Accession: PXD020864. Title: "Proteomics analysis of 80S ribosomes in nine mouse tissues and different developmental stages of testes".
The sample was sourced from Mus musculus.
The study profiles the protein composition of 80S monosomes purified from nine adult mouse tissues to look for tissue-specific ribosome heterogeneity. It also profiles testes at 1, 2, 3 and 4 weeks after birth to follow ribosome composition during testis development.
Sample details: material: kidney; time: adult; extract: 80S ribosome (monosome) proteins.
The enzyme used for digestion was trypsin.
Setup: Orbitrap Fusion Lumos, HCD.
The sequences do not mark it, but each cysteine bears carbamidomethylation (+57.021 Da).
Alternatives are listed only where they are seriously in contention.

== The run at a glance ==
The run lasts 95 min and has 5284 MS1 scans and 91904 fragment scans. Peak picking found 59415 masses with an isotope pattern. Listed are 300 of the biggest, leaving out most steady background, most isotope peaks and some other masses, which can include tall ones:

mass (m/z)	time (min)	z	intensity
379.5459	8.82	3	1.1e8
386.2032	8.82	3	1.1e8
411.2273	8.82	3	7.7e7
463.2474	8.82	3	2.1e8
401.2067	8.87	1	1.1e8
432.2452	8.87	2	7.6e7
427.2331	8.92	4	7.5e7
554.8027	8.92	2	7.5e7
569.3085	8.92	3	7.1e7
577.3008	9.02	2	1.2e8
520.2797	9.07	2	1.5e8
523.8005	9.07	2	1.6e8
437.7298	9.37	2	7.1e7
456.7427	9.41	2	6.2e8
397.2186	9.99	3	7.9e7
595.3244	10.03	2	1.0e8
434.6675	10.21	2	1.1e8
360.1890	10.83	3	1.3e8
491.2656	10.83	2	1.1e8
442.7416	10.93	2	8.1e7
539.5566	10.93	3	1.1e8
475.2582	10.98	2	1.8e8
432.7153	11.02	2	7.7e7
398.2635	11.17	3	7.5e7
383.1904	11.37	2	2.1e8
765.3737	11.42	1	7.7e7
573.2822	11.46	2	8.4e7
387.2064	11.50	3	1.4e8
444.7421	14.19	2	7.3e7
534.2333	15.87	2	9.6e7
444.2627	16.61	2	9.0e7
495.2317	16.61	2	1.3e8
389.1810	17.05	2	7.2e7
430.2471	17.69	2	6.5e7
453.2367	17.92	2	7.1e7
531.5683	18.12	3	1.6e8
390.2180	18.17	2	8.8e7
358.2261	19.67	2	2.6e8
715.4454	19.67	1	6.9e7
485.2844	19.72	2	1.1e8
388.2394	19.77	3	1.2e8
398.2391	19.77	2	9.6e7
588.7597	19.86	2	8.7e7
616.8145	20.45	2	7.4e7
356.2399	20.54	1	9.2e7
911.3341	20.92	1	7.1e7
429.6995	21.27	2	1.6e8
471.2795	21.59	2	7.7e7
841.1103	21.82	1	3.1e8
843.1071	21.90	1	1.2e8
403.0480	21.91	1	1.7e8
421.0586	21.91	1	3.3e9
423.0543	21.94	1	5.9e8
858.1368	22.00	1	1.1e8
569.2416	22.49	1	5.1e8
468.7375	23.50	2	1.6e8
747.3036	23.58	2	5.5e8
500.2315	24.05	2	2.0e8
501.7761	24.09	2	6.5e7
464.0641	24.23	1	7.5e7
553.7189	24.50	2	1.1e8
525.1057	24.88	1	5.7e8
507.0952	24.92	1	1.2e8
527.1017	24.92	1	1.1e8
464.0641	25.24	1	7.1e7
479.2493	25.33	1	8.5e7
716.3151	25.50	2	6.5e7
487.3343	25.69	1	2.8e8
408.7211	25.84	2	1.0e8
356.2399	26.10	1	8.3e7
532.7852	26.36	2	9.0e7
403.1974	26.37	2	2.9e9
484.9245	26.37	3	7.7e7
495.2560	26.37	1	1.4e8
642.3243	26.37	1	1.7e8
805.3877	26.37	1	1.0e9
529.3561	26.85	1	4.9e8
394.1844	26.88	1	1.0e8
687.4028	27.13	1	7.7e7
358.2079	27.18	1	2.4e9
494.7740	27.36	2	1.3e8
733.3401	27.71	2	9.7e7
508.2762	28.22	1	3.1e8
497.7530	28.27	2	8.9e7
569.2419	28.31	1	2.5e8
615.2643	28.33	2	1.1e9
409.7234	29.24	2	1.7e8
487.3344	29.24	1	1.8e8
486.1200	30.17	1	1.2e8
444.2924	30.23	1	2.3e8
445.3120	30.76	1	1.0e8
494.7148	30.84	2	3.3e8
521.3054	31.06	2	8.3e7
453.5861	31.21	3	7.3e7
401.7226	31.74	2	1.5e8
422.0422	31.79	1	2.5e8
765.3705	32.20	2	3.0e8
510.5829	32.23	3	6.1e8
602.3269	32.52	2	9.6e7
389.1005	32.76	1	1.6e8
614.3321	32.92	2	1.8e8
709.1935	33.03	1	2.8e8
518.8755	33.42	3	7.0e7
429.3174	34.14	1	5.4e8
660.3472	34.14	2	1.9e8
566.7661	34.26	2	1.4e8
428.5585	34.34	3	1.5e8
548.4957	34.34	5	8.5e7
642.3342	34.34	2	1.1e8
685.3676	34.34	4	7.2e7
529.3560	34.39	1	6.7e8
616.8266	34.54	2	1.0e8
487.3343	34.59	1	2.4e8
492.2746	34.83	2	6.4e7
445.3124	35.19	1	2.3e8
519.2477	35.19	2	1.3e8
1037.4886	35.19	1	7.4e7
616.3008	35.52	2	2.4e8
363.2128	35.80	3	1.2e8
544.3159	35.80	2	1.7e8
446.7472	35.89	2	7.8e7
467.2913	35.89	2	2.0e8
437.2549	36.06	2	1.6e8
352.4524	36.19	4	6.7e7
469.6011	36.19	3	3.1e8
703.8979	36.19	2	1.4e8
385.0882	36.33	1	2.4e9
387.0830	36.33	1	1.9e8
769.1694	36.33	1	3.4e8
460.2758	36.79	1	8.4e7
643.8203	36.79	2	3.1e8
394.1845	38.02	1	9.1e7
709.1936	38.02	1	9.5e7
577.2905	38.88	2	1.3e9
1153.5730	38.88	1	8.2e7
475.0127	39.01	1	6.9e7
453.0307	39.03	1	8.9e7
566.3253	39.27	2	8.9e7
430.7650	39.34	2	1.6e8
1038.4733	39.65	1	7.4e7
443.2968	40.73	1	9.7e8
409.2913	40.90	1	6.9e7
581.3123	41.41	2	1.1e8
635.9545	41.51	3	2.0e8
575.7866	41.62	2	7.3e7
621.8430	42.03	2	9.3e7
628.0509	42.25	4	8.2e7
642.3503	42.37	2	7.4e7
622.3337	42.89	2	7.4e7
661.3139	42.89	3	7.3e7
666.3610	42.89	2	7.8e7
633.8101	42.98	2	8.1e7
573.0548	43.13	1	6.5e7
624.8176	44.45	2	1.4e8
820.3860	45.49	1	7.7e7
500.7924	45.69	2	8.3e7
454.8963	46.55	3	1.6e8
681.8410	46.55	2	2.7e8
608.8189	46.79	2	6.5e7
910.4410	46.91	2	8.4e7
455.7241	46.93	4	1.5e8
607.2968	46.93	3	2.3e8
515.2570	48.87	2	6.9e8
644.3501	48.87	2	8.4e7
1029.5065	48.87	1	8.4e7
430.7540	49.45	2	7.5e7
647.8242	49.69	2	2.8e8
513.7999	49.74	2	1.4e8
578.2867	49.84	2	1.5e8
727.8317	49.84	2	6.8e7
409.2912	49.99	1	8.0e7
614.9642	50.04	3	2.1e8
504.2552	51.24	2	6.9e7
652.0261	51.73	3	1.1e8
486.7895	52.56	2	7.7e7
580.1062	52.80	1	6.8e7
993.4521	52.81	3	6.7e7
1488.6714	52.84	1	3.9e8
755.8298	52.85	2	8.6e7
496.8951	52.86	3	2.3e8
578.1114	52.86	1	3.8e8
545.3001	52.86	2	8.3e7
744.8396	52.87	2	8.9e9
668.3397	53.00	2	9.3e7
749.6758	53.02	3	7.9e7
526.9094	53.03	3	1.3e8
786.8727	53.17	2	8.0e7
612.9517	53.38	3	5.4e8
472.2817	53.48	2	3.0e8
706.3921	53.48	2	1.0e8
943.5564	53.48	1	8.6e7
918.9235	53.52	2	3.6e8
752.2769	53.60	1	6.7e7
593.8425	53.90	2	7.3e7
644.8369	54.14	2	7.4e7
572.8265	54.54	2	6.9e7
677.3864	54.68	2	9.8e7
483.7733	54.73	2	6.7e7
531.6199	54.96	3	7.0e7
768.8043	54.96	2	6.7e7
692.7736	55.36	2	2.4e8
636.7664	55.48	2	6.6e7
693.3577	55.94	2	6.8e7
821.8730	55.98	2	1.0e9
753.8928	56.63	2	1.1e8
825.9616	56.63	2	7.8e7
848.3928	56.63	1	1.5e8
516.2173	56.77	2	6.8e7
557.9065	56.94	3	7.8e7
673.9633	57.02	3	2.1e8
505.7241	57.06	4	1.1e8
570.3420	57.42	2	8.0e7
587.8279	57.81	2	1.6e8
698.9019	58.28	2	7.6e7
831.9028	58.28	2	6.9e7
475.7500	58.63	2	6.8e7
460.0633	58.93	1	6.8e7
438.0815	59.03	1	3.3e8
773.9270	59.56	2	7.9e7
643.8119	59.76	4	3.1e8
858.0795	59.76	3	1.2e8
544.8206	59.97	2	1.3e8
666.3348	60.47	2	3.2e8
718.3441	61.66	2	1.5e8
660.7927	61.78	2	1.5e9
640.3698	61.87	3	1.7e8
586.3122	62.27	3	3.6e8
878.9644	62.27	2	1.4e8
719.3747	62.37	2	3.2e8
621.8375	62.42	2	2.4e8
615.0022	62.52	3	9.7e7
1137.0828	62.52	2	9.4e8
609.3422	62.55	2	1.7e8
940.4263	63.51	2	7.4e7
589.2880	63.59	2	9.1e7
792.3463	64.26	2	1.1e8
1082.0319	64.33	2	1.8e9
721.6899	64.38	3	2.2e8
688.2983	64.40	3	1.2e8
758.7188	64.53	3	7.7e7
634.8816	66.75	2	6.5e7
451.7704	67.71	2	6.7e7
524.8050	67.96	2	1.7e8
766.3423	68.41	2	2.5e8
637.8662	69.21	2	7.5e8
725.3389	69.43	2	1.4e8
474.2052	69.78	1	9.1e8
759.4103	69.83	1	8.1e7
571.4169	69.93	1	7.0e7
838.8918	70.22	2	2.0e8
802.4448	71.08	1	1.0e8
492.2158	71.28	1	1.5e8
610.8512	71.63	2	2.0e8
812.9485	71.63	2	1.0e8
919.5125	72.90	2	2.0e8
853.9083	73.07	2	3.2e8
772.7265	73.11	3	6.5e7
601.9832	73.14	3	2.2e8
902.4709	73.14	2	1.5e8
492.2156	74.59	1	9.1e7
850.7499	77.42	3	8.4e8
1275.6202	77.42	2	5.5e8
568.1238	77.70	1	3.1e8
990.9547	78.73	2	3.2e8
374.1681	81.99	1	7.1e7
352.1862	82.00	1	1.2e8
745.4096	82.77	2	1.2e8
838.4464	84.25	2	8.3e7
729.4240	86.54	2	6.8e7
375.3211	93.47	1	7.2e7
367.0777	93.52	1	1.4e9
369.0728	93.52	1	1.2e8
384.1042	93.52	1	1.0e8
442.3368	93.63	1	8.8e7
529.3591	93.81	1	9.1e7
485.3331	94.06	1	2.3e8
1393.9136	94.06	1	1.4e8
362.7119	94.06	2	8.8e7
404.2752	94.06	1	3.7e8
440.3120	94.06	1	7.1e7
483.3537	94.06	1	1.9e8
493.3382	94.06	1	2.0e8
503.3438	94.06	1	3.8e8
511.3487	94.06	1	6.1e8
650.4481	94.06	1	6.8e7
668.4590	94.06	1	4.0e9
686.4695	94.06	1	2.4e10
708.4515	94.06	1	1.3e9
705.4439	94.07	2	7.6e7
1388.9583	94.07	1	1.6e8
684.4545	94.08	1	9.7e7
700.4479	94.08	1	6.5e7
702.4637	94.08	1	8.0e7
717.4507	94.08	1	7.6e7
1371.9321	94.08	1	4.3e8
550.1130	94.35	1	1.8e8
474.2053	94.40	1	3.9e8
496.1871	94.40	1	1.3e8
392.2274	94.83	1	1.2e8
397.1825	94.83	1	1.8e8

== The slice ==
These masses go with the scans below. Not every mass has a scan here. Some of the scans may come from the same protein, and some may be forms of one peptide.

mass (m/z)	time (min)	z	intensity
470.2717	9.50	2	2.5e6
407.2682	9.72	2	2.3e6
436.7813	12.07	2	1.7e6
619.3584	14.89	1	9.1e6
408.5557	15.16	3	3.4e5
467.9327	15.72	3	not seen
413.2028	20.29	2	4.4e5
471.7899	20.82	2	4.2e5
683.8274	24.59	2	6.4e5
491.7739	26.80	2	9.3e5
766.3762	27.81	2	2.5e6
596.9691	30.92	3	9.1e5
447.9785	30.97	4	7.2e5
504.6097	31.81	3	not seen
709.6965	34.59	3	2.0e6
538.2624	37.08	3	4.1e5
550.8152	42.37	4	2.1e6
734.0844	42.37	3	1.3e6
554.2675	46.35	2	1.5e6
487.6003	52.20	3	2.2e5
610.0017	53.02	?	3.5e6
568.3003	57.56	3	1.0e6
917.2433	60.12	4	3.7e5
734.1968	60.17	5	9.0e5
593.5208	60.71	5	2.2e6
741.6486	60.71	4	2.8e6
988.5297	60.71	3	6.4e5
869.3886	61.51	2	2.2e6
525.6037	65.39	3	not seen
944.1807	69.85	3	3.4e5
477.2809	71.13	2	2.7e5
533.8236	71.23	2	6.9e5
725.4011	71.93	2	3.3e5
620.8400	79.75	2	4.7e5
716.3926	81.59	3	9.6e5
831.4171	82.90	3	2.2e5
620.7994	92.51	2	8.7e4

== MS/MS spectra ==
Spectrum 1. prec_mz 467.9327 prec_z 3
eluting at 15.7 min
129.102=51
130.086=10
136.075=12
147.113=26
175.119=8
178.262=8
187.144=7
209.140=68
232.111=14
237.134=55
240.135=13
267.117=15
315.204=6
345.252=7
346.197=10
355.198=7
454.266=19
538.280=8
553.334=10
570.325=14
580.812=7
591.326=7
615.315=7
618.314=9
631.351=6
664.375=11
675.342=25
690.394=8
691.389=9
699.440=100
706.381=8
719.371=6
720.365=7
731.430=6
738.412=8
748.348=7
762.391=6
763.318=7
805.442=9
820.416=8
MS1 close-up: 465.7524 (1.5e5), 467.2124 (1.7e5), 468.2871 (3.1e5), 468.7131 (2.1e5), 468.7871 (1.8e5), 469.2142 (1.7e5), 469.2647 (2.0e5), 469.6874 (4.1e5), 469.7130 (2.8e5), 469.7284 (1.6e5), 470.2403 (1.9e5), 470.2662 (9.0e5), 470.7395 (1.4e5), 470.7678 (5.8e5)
Fragment assignments:
129.10	y1-H2O
147.11	y1
570.33	y6
664.38	b6
130.09	y1-NH3
738.41	y8
580.81	y12++
315.20	y3
Peptide call: KLLDGHPAPASPAK
Confidence: high
Other contenders: nothing close
Likely interfering peptide: HVPSGIVVK, 2+, precursor 468.29. Ions: b2 237.13, y3 345.25, b6 591.33, b7 690.39, y7 699.44

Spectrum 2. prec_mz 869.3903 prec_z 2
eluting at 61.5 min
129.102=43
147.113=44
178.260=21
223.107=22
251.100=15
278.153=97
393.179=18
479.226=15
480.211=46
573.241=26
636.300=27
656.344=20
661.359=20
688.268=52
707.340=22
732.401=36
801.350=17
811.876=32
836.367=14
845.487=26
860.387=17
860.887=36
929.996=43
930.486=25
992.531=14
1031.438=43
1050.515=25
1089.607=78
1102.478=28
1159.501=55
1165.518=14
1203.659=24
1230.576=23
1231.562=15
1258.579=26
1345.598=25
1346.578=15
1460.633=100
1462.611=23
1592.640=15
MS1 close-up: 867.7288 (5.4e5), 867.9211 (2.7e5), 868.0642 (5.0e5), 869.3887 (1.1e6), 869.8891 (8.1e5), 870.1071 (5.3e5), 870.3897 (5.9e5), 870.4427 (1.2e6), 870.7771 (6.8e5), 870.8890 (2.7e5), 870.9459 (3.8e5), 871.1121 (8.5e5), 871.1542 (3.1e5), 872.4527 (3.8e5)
Fragment assignments:
1460.63	b13
278.15	y2
1159.50	b10
688.27	b5
480.21	y4
147.11	y1
1031.44	b8
129.10	y1-H2O
860.89	prec-H2O++ iso1
811.88	y14++
1102.48	b9
636.30	y6
1258.58	b11
573.24	b4
1345.60	b12
1050.52	y10
1230.58	a11
707.34	y7
393.18	y3
860.39	prec-H2O++
801.35	b6
Peptide call: DRWDDLTEAGVSDMK
Confidence: very high
Other contenders: nothing close

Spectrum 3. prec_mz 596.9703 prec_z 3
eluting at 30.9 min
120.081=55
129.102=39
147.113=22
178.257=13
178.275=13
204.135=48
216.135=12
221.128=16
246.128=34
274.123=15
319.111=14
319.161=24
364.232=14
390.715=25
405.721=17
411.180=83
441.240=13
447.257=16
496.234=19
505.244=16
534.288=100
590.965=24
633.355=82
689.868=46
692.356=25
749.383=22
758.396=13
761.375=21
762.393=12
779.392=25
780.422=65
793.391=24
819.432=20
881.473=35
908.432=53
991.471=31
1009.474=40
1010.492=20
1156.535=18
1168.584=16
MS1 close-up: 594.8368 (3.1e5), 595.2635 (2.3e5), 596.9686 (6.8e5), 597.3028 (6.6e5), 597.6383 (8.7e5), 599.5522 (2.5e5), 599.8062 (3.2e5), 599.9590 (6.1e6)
Fragment assignments:
534.29	y5
411.18	b3
633.36	y6
780.42	y7
120.08	imm(F)
908.43	b8
204.14	y2
689.87	y13++
1009.47	b9
129.10	y1-H2O
881.47	y8
246.13	a2
991.47	b9-H2O
779.39	b7
692.36	b6
390.72	y7++
590.97	prec-H2O+++
793.39	b14++
319.16	y3
749.38	y14-H2O++
147.11	y1
761.38	b7-H2O
496.23	b9-H2O++
1156.54	b10
447.26	y4
1168.58	y11
505.24	b9++
274.12	b2
758.40	y14++
441.24	y8++
216.14	int. SK
Peptide call: CLHPLASETFVSKDGK
Confidence: very high
Other contenders: nothing close

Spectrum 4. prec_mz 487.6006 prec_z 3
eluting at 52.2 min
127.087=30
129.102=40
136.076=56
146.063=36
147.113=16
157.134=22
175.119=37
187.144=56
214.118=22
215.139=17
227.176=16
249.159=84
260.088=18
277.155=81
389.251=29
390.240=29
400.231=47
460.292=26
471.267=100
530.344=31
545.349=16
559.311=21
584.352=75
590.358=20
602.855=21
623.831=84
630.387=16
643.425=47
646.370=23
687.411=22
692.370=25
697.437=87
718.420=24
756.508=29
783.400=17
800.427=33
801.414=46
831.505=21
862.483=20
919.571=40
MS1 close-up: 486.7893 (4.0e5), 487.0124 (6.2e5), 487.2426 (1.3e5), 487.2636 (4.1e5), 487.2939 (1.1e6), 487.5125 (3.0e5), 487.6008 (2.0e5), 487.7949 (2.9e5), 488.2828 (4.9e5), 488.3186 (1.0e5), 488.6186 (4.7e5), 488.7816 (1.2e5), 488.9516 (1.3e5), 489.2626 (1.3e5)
Fragment assignments:
623.83	y11++
187.14	a2
175.12	y1
559.31	y10++
215.14	b2
Peptide call: TIESLMDRGAIVR
Confidence: high
Other contenders: nothing close

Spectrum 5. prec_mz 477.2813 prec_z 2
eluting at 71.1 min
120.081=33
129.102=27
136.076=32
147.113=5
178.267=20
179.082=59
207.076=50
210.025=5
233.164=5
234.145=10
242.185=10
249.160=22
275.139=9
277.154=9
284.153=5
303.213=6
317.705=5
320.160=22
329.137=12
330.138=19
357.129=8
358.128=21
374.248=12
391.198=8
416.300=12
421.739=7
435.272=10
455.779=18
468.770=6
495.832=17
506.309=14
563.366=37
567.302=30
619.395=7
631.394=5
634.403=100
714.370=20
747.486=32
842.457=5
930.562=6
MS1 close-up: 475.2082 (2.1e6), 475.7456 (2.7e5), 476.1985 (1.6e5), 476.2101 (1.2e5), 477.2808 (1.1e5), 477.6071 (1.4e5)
Fragment assignments:
634.40	y5
179.08	a1
207.08	b1
563.37	y4
120.08	imm(F)
747.49	y6
136.08	imm(Y)
129.10	y1-H2O
320.16	b2
416.30	y3
374.25	y6++
391.20	b3
468.77	prec-NH3++
303.21	y2
317.71	y5++
147.11	y1
Peptide call: [+43.0058]-YLAFLRK
Confidence: high
Other contenders: nothing close

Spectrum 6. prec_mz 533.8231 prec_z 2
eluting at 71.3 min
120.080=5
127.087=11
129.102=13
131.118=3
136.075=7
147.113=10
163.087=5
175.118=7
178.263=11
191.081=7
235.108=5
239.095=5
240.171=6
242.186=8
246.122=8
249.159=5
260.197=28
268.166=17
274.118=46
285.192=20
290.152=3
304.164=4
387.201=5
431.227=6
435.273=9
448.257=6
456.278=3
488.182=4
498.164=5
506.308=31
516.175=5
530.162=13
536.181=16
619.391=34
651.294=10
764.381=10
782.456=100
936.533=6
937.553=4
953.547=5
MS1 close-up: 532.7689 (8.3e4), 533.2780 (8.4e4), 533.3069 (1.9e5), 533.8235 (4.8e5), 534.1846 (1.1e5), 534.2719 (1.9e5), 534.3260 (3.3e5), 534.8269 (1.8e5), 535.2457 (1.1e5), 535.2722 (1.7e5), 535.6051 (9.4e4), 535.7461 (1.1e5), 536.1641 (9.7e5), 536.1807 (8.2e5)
Fragment assignments:
782.46	y6
619.39	y5
506.31	y4
285.19	b2
268.17	b2-NH3
435.27	y3
175.12	y1
136.08	imm(Y)
936.53	y7-NH3
448.26	b3
431.23	b3-NH3
120.08	imm(F)
953.55	y7
Peptide call: LK[+43.0058]YLAFLR
Confidence: high
Other contenders: nothing close

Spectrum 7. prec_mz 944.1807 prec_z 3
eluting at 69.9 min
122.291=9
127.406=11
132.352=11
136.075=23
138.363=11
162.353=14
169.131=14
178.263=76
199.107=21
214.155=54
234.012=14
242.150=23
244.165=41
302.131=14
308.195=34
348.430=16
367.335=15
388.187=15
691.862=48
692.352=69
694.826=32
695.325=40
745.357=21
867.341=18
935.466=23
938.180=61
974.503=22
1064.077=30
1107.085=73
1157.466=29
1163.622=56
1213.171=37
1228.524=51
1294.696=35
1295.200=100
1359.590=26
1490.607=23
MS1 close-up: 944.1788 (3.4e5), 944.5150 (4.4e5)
Fragment assignments:
1295.20	y23++ iso1
1107.09	y20++
938.18	prec-NH3+++
1163.62	y21++
214.16	a2
244.17	y2
1213.17	y22++
1294.70	y23++
242.15	b2
136.08	imm(Y)
388.19	b3-NH3
Peptide call: QIYVISTVARPVPLEHYLFTGNSPK with an M+1 precursor
Confidence: low
Other contenders: nothing close

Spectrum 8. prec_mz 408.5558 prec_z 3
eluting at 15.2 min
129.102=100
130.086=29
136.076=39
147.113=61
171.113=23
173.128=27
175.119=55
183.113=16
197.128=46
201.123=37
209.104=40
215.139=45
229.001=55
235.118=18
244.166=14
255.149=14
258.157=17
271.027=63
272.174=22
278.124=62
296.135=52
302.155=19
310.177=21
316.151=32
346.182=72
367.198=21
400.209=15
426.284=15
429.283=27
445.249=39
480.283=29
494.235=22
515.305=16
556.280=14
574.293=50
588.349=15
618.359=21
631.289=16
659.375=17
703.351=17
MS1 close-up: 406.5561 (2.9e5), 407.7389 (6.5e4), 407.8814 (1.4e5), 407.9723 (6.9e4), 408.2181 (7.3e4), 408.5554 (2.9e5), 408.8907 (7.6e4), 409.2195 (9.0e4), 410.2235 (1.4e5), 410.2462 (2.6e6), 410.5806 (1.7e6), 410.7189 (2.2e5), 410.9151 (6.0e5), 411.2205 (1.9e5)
Fragment assignments:
129.10	y1-H2O
278.12	int. TGH-H2O
147.11	y1
296.14	int. TGH
136.08	imm(Y)
316.15	b6++
130.09	y1-NH3
480.28	y4
494.24	b5
310.18	y2
367.20	y3
235.12	b2
631.29	b6
Peptide call: HPTTGHILGYK
Confidence: very high
Other contenders: nothing close

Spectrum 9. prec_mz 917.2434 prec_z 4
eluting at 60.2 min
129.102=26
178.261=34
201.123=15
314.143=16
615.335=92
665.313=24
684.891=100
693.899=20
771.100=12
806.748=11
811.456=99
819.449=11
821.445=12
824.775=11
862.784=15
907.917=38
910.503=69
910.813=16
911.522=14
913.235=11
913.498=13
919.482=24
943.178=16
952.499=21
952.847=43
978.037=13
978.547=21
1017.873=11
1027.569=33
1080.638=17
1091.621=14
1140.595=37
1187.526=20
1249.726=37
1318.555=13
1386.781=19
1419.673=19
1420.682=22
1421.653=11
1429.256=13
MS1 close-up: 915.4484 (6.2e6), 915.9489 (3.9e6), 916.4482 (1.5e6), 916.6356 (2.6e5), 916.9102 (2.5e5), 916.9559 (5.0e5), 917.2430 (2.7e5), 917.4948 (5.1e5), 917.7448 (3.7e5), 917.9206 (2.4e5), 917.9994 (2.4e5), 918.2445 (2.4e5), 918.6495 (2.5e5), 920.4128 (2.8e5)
Fragment assignments:
684.89	b12-H2O++
811.46	y7
615.34	y5
1249.73	b11
1140.60	y20++
1027.57	b18++
129.10	y1-H2O
919.48	b24+++
952.50	b25+++
978.55	b17++ iso1
693.90	b12++
1386.78	b12
1080.64	y10
201.12	a2
862.78	b22+++
1091.62	b19++
978.04	b17++
771.10	b20+++
1017.87	b27+++
Peptide call: DIDVVRPNIVKHPLTQEVKECDGIVPVPLEEK
Confidence: high
Other contenders: nothing close

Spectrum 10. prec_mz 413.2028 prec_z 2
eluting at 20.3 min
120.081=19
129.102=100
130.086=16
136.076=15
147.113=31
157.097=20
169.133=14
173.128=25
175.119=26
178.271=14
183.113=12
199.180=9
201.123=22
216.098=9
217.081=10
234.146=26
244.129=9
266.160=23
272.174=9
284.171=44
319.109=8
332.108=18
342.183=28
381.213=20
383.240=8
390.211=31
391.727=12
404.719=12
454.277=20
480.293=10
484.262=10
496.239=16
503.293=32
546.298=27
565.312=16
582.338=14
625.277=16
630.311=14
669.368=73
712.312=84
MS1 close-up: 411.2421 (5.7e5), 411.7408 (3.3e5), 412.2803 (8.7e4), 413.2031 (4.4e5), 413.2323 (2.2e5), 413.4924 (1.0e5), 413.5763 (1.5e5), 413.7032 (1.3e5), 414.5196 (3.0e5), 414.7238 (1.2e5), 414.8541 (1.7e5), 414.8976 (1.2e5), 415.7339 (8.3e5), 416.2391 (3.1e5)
Fragment assignments:
129.10	y1-H2O
712.31	y6
147.11	y1
234.15	y2
173.13	a2
201.12	b2
381.21	y3
120.08	imm(F)
332.11	int. SED
130.09	y1-NH3
625.28	y5
496.24	y4
183.11	b2-H2O
Peptide call: ISEDFSK
Confidence: very high
Other contenders: nothing close

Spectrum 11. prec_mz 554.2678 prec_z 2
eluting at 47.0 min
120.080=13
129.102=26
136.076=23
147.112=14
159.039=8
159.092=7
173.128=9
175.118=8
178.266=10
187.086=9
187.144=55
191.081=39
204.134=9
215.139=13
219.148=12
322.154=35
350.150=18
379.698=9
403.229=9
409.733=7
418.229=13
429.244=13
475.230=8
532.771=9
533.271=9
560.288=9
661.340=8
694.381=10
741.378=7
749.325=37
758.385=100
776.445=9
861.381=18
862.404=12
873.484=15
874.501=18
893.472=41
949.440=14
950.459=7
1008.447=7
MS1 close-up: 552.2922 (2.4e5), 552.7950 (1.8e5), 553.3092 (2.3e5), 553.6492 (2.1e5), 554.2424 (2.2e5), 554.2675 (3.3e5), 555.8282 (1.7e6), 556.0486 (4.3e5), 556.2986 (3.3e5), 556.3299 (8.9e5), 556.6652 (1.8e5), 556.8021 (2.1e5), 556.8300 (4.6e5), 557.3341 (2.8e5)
Fragment assignments:
758.39	y7
322.15	a2
129.10	y1-H2O
136.08	imm(Y)
350.15	b2
147.11	y1
429.24	y4
379.70	y7++
560.29	y5
661.34	y6
159.09	imm(W)
Peptide call: YWPTMGPQK
Confidence: very high
Other contenders: nothing close

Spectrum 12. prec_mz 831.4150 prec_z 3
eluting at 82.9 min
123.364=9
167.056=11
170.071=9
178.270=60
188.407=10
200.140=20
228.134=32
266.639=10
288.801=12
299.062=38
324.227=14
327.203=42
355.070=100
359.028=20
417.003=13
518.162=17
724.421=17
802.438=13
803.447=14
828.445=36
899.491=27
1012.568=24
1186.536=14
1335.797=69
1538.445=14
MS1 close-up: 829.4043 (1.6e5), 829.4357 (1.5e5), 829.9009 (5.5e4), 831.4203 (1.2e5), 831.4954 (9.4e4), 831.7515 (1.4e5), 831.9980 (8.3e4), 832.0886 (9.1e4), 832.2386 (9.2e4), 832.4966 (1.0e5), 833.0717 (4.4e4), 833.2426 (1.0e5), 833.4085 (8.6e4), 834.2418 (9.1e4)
Fragment assignments: -
Peptide call: no confident match

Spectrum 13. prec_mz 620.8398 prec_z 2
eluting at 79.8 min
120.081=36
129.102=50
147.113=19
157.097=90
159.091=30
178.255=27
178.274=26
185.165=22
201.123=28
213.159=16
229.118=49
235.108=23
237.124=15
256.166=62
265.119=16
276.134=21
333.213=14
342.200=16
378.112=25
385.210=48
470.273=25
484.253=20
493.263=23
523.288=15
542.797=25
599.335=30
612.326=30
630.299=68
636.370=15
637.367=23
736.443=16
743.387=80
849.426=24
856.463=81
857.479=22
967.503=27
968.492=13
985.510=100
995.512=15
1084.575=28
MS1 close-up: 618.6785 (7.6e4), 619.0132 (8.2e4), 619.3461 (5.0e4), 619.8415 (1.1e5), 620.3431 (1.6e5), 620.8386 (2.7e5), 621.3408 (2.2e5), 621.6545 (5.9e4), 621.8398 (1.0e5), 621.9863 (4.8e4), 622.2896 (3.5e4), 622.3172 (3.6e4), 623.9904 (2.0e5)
Fragment assignments:
985.51	y8
157.10	b1
856.46	y7
743.39	y6
630.30	y5
256.17	b2
129.10	a1
229.12	int. VE
385.21	b3
612.33	prec-NH3++
1084.58	y9
201.12	int. VE-CO
967.50	y8-H2O
542.80	y9++
470.27	y4
493.26	y8++
484.25	y8-H2O++
147.11	y1
342.20	int. VEL
995.51	b8
333.21	y3
968.49	y8-NH3
Peptide call: [+43.0058]-LVELLCHSVK
Confidence: moderate
Other contenders: nothing close

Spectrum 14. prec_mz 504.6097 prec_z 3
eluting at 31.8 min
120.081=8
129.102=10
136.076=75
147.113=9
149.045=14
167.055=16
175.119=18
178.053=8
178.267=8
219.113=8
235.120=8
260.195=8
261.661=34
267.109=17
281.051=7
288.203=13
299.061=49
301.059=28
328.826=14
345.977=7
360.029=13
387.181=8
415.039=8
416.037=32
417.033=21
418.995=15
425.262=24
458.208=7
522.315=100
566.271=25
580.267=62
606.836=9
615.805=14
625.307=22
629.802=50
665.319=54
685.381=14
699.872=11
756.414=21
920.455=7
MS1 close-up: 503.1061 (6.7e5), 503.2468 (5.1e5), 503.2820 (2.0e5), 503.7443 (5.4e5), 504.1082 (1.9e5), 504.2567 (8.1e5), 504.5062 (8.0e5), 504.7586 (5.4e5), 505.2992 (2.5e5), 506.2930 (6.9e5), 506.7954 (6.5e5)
Fragment assignments:
522.32	b5-H2O
261.66	b5-H2O++
425.26	y3
756.41	b7
175.12	y1
685.38	y11++
288.20	y2
Peptide call: AAQIRSQ[+0.9840]VMTHLR
Confidence: very low
Other contenders: AAQ[+0.9840]IRSQVMTHLR - very low

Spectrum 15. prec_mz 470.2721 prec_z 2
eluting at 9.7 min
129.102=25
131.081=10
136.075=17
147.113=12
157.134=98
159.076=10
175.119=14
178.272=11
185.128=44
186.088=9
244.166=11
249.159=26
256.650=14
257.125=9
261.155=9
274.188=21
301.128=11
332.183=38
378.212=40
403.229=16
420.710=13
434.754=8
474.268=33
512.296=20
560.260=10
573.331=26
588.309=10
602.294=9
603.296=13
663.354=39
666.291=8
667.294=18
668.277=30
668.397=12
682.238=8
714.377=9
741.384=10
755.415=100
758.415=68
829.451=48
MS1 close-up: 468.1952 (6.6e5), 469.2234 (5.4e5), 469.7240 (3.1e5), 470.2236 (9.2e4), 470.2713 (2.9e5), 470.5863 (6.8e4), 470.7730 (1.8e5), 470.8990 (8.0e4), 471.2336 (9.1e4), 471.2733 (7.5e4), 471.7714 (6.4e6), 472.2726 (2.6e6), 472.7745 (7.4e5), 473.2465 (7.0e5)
Fragment assignments:
755.42	y7
157.13	a2
185.13	b2
378.21	y7++
274.19	y2
512.30	y4
175.12	y1
256.65	y4++
244.17	a3
434.75	y8++
Peptide call: AISGVHTVR
Confidence: high
Other contenders: nothing close

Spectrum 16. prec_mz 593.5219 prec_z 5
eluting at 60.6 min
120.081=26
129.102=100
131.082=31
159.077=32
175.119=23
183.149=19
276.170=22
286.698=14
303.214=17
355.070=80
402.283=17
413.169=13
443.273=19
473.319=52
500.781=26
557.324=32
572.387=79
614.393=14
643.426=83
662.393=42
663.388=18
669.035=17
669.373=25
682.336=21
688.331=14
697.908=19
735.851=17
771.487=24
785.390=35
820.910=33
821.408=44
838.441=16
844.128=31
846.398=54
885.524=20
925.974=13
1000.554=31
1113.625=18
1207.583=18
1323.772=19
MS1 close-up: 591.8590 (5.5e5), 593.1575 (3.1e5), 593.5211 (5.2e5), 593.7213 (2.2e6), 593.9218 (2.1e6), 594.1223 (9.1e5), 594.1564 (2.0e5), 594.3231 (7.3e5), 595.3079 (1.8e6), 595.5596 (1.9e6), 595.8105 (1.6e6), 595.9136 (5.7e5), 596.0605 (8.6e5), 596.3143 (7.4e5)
Fragment assignments:
643.43	y6
572.39	y5
846.40	b8
473.32	y4
821.41	b15++ iso1
662.39	y12++
785.39	b14++
820.91	b15++
557.32	y10++
159.08	b2
844.13	y23+++
1000.55	y9
131.08	a2
120.08	imm(F)
500.78	y9++
669.37	y18+++ iso1
771.49	y7
175.12	y1
276.17	int. FK
885.52	y8
697.91	y13++
1323.77	y12
443.27	y8++
1113.63	y10
303.21	y2
402.28	y3
735.85	b13++
669.04	y18+++
286.70	y5++
413.17	int. PAED
925.97	b17++
Peptide call: ASFKPAEDLCTLHVAPILDNQAVAVKR
Confidence: very high
Other contenders: nothing close

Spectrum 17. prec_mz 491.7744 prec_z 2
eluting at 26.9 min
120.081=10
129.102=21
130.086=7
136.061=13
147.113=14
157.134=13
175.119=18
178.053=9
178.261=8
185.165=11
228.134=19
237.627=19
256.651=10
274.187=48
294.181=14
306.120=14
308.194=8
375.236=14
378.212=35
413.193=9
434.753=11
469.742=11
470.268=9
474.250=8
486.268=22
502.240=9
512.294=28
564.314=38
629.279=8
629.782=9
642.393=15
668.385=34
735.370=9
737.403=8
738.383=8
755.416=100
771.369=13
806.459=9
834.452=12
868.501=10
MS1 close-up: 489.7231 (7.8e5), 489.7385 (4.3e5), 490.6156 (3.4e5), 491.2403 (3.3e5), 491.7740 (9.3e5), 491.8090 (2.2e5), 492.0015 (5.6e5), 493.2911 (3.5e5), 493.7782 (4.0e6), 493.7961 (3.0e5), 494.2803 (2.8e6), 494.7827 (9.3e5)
Relative to scan 15, this peptide measures about 43.00 Da heavier. Shared peaks include scan 15's y1, y2, y4, y4++, y7, y7++ and y8++. Moved by the same mass: that scan's b2 to 228.13.
Fragment assignments:
755.42	y7
274.19	y2
378.21	y7++
668.39	y6
512.29	y4
228.13	b2
175.12	y1
375.24	y3
434.75	y8++
868.50	y8
256.65	y4++
737.40	y7-H2O
738.38	y7-NH3
Peptide call: [+43.0058]-AISGVHTVR
Confidence: high
Other contenders: nothing close

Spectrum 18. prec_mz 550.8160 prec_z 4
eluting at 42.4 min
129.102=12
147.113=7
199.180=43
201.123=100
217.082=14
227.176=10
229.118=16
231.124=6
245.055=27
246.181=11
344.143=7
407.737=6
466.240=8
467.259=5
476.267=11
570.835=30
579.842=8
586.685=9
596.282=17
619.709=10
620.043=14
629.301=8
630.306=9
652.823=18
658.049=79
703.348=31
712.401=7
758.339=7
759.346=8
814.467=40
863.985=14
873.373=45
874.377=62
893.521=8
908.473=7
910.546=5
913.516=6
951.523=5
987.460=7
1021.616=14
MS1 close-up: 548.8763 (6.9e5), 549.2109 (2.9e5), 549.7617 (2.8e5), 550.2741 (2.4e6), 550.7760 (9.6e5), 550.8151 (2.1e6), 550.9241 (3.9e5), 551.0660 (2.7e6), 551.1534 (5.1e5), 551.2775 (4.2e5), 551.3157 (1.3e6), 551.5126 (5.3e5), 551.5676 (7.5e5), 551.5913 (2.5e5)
Fragment assignments:
201.12	a2
658.05	y17+++
814.47	y7
229.12	b2
620.04	y16+++ iso1
129.10	y1-H2O
476.27	y8++
246.18	y2
619.71	y16+++
586.69	y15+++
147.11	y1
344.14	b3
407.74	y7++
913.52	b16++
951.52	y8
467.26	y8-H2O++
Peptide call: DIDVVRPNIVKHPLTQEVK
Confidence: high
Other contenders: nothing close

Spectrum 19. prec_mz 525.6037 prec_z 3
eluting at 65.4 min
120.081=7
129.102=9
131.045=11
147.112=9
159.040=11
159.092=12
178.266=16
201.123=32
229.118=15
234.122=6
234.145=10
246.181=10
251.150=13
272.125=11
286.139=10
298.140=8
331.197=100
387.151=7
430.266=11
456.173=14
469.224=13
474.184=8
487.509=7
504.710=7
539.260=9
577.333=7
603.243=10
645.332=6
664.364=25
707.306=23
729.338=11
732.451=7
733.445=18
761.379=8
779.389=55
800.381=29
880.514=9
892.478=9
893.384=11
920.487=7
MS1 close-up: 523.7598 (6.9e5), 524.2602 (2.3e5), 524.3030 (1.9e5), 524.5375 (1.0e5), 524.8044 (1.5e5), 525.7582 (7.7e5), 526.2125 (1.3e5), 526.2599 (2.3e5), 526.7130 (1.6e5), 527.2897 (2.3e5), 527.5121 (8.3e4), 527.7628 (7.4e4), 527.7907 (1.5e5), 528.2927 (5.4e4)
Fragment assignments:
159.09	imm(W)
234.15	y2
286.14	b3
539.26	y9++
147.11	y1
129.10	y1-H2O
645.33	y11++
Peptide call: DGLLVTWYHAANSK
Confidence: high
Other contenders: nothing close

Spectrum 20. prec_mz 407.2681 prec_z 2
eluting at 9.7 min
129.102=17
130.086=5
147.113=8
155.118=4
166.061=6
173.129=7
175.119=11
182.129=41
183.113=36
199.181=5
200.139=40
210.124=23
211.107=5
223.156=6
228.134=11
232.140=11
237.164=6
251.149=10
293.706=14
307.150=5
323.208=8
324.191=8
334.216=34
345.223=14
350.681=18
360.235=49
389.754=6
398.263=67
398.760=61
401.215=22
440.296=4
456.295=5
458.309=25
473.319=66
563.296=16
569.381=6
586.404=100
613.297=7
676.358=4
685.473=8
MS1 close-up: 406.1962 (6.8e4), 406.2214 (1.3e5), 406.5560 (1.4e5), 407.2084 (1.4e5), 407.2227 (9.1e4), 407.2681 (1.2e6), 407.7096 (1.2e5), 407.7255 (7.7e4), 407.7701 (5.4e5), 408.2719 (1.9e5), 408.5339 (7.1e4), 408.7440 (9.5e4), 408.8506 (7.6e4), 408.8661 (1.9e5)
Fragment assignments:
586.40	y5
398.26	prec-H2O++
473.32	y4
398.76	prec-NH3++
360.24	y3
200.14	a2
334.22	b6++
210.12	b2-H2O
129.10	y1-H2O
293.71	y5++
228.13	b2
147.11	y1
323.21	b3-H2O
685.47	y6
324.19	b3-NH3
569.38	y5-NH3
237.16	y4++
130.09	y1-NH3
456.30	y4-NH3
211.11	b2-NH3
440.30	int. LLGR
Peptide call: QVLLGRK
Confidence: very high
Other contenders: nothing close

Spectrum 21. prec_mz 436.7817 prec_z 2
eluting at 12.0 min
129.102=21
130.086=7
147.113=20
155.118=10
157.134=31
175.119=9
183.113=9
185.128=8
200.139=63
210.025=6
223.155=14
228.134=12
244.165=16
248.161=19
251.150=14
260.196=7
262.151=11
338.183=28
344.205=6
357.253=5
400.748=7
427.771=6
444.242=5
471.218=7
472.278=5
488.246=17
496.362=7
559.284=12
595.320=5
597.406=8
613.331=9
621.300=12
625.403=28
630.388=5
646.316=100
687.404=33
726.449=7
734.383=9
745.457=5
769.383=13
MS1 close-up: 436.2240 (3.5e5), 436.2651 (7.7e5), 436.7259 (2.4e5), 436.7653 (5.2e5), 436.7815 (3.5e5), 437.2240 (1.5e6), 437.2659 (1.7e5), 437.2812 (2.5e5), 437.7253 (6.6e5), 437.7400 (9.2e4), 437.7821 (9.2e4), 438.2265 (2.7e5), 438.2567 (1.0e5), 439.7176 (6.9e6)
Fragment assignments:
625.40	b5
129.10	y1-H2O
147.11	y1
248.16	y2
597.41	a5
130.09	y1-NH3
726.45	b6
496.36	b4
472.28	y4-H2O
Peptide call: RIIIETK
Confidence: high
Other contenders: nothing close

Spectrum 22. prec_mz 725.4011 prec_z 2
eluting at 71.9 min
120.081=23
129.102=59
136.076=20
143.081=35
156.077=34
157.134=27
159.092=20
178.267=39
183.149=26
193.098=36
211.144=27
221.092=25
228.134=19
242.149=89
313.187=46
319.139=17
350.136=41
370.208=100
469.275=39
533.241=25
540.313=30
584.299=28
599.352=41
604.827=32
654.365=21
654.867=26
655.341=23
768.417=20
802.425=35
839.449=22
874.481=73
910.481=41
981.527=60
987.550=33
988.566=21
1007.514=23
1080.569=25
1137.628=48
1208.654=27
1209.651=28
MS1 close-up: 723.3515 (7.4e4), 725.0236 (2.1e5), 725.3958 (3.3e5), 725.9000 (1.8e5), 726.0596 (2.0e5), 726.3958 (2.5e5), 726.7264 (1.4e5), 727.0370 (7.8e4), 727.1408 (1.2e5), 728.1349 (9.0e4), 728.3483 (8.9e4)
Fragment assignments:
370.21	b3
242.15	b2
981.53	y8
469.28	b4
604.83	y10++
1209.65	y10 iso1
1208.65	y10
120.08	imm(F)
Peptide call: LQQVSRPTFFAR
Confidence: moderate
Other contenders: nothing close

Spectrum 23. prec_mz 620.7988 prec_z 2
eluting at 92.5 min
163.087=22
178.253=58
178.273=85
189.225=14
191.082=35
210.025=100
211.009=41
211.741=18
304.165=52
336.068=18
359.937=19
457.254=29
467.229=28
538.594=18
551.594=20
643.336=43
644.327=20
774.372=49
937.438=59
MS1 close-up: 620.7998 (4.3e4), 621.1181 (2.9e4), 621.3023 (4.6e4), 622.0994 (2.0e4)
Fragment assignments:
937.44	y7
304.17	b2
774.37	y6
643.34	y5
191.08	b1
457.25	y4
467.23	b3
163.09	a1
Peptide call: [+43.0058]-FLYMWPNAR
Confidence: high
Other contenders: nothing close

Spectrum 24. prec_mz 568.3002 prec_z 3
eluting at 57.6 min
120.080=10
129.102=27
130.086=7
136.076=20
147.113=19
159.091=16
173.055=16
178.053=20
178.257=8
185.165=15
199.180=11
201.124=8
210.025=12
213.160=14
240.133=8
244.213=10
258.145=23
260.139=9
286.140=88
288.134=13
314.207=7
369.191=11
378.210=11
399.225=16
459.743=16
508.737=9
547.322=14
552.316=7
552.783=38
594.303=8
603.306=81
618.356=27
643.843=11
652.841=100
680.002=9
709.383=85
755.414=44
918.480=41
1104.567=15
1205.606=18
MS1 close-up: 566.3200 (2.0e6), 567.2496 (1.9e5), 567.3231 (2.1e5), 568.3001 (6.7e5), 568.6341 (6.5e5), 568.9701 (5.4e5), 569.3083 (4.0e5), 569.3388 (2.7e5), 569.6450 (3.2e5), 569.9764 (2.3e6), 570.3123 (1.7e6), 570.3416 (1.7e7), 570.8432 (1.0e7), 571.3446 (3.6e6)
Relative to scan 19, the neutral mass is about 128.09 Da heavier. Shared peaks include scan 19's b3 and y1. Moved by the same mass, divided by the ion's charge: scan 19's y9++ to 603.31 (y10++ here), y11++ to 709.38 (y12++ here).
Fragment assignments:
652.84	y11++
286.14	b3
709.38	y12++
603.31	y10++
755.41	y7
918.48	y8
552.78	y9++
618.36	y6
129.10	y1-H2O
258.15	a3
136.08	imm(Y)
147.11	y1
1205.61	y10
459.74	y8++
173.06	b2
159.09	imm(W)
399.23	b4
1104.57	y9
185.17	int. LV-CO
547.32	y5
213.16	int. LV
288.13	int. TW
378.21	y7++
260.14	int. TW-CO
201.12	int. VT
594.30	y10-H2O++
130.09	y1-NH3
314.21	int. LVT
Peptide call: DGLLVTWYHAANSKK
Confidence: very high
Other contenders: nothing close

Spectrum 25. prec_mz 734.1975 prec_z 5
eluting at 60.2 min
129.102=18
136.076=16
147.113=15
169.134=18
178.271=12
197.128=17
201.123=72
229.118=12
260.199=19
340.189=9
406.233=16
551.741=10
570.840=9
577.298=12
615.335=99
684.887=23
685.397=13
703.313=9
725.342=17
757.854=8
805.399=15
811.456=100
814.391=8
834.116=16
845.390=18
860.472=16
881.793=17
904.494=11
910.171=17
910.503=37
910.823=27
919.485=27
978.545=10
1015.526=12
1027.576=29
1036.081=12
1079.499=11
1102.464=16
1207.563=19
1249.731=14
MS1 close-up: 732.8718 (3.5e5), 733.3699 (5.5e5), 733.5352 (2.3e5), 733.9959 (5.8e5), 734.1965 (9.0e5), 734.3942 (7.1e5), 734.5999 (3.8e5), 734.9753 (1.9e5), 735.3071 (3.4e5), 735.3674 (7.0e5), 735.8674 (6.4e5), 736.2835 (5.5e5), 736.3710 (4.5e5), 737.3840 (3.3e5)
Fragment assignments:
811.46	y7
615.34	y5
201.12	a2
1027.58	b18++
919.49	b24+++
684.89	b12-H2O++
169.13	int. VP-CO
129.10	y1-H2O
881.79	b23+++
197.13	int. VP
406.23	y7++
147.11	y1
1249.73	b11
229.12	b2
340.19	int. PLE
Peptide call: DIDVVRPNIVKHPLTQEVKECDGIVPVPLEEK with an M+1 precursor
Confidence: high
Other contenders: nothing close

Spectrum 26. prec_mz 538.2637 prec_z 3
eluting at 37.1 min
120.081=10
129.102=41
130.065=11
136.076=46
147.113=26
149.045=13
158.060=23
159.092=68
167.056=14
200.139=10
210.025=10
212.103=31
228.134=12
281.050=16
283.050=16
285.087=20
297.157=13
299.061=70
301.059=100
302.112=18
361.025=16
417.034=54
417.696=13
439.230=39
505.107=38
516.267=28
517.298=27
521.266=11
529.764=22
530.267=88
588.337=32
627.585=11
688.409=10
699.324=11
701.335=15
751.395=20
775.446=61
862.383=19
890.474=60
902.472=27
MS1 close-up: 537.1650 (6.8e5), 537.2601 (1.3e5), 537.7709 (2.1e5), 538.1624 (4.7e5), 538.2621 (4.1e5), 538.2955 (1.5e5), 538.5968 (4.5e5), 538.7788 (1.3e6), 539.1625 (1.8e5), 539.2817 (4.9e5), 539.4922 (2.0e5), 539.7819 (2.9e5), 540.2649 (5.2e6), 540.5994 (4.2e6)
Fragment assignments:
136.08	imm(Y)
129.10	y1-H2O
588.34	y6
517.30	y5
147.11	y1
751.40	y7
862.38	b8
699.32	b7
200.14	y2-H2O
120.08	imm(F)
Peptide call: GAFHTQGYYAAVEAK
Confidence: high
Other contenders: nothing close

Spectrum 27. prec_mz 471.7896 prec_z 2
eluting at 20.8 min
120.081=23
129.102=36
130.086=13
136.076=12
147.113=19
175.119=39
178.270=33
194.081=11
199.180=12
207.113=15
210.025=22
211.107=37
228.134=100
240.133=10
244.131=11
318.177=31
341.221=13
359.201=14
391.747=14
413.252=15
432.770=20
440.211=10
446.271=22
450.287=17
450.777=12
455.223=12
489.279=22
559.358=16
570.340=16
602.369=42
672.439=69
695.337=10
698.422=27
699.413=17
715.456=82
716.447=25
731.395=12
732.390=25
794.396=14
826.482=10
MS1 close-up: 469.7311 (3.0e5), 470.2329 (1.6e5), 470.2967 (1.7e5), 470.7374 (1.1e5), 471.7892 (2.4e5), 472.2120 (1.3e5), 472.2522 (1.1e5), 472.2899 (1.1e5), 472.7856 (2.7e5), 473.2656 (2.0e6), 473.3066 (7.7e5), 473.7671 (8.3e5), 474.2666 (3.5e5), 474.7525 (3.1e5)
Fragment assignments:
228.13	b2
715.46	y6
602.37	y5
211.11	b2-NH3
129.10	y1-H2O
318.18	y3
698.42	y6-NH3
489.28	y4
147.11	y1
130.09	y1-NH3
341.22	b3
826.48	y7-NH3
Peptide call: VQLIK[+43.0058]NGK
Confidence: high
Other contenders: nothing close

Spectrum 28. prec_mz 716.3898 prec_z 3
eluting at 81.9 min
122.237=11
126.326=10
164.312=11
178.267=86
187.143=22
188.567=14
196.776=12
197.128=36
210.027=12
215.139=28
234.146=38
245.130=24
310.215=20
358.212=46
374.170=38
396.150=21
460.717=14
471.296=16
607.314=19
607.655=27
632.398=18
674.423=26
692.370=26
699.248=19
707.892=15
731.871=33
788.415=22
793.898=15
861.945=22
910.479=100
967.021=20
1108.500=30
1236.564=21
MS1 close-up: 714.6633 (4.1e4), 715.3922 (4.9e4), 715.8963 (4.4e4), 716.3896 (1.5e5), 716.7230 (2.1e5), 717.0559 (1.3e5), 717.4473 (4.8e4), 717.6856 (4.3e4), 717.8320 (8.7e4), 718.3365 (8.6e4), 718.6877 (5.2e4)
Fragment assignments:
910.48	y16++
358.21	int. LPF
234.15	y2
197.13	b2-H2O
731.87	y13++
1108.50	y10
215.14	b2
245.13	int. PF
788.42	y14++
861.95	y15++
187.14	a2
1236.56	y11
967.02	y17++
310.22	b3-H2O
471.30	int. LPFL
Peptide call: LTLPFLLLQGSADRLCDSK
Confidence: high
Other contenders: nothing close

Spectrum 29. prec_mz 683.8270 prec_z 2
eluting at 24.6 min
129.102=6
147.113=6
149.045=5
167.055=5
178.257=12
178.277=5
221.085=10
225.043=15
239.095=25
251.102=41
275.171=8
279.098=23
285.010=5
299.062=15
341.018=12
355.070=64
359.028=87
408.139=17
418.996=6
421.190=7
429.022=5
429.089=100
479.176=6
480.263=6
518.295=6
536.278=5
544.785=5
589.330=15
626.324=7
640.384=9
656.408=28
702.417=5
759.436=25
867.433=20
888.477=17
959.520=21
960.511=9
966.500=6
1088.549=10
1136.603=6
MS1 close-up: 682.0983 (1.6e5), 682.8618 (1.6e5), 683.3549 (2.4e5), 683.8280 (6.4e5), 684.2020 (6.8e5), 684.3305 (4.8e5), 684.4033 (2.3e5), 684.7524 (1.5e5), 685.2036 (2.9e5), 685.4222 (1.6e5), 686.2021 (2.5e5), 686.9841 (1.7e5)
Fragment assignments:
251.10	a2
759.44	y8
279.10	b2
959.52	y10
888.48	y9
408.14	b3
589.33	y6
1088.55	y11
275.17	y3
626.32	y12++
480.26	y10++
479.18	b4
518.30	y5
147.11	y1
129.10	y1-H2O
544.79	y11++
536.28	y11-NH3++
702.42	y7
Peptide call: DYEAEGIAKDGAK
Confidence: very high
Other contenders: nothing close

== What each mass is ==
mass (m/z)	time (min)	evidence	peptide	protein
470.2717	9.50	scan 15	AISGVHTVR	Eif2s3x (or a close relative)
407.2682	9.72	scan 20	QVLLGRK	Rpl13a
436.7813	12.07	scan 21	RIIIETK	Podxl
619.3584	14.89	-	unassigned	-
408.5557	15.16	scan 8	HPTTGHILGYK	Skic2
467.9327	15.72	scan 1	KLLDGHPAPASPAK	Tmem176b
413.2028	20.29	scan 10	ISEDFSK	Skic2
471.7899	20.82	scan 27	VQLIK[+43.0058]NGK	Rps23
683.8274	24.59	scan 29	DYEAEGIAKDGAK	Mccc2
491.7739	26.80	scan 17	[+43.0058]-AISGVHTVR	Eif2s3x (or a close relative)
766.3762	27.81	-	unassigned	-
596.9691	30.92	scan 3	CLHPLASETFVSKDGK	Fhl1
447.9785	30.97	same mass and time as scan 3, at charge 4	CLHPLASETFVSKDGK	Fhl1
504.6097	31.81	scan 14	AAQIRSQ[+0.9840]VMTHLR (only a guess)	App, if the peptide is right
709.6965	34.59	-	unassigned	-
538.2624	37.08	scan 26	GAFHTQGYYAAVEAK	Skic2
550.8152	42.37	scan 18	DIDVVRPNIVKHPLTQEVK	Mrps6
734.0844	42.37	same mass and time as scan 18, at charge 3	DIDVVRPNIVKHPLTQEVK	Mrps6
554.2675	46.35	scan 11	YWPTMGPQK	Glb1
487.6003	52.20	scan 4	TIESLMDRGAIVR	Mrps6
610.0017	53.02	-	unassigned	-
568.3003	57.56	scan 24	DGLLVTWYHAANSKK	Fam151a
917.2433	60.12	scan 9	DIDVVRPNIVKHPLTQEVKECDGIVPVPLEEK	Mrps6
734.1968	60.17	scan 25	DIDVVRPNIVKHPLTQEVKECDGIVPVPLEEK with an M+1 precursor	Mrps6
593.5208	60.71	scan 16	ASFKPAEDLCTLHVAPILDNQAVAVKR	Podxl
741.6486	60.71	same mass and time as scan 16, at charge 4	ASFKPAEDLCTLHVAPILDNQAVAVKR	Podxl
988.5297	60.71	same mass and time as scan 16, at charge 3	ASFKPAEDLCTLHVAPILDNQAVAVKR	Podxl
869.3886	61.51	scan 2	DRWDDLTEAGVSDMK	Podxl
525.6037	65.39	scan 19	DGLLVTWYHAANSK	Fam151a
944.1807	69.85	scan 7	QIYVISTVARPVPLEHYLFTGNSPK with an M+1 precursor (uncertain)	Skic2, if the peptide is right
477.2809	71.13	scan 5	[+43.0058]-YLAFLRK	Rpl13a
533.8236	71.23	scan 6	LK[+43.0058]YLAFLR	Rpl13a
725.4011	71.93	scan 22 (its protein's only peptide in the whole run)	LQQVSRPTFFAR (uncertain)	Xylt2, if the peptide is right (rests on one peptide)
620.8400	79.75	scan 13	[+43.0058]-LVELLCHSVK (uncertain)	Podxl, if the peptide is right
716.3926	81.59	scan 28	LTLPFLLLQGSADRLCDSK	Mgll
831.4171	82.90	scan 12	unassigned	-
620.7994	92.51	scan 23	[+43.0058]-FLYMWPNAR	Mccc2

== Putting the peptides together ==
- Scans 2, 16 and 21: 3 peptides of Podocalyxin (Podxl, Q9R0M4). These scans cover residues 331-363 and 375-389 of its 503 residues. Scan 13 may belong here too.
- Scans 4, 9, 18 and 25: 3 peptides of Small ribosomal subunit protein bS6m (Mrps6, P58064). These scans cover residues 25-37 and 85-116 of its 125 residues.
- Scans 5, 6 and 20: 3 peptides of Large ribosomal subunit protein uL13 (Rpl13a, P19253). These scans cover residues 26-32 and 52-60 of its 203 residues.
- Scans 8, 10 and 26: 3 peptides of Superkiller complex protein 2 (Skic2, Q6NZR5). These scans cover residues 107-117, 508-522 and 938-944 of its 1244 residues. Scan 7 may belong here too.
- Scans 19 and 24: 2 peptides of Protein FAM151A (Fam151a, Q8QZW3). These scans cover residues 70-84 of its 608 residues.
- Scans 23 and 29: 2 peptides of Methylcrotonoyl-CoA carboxylase beta chain, mitochondrial (Mccc2, Q3ULD5). These scans cover residues 412-424 and 461-469 of its 563 residues.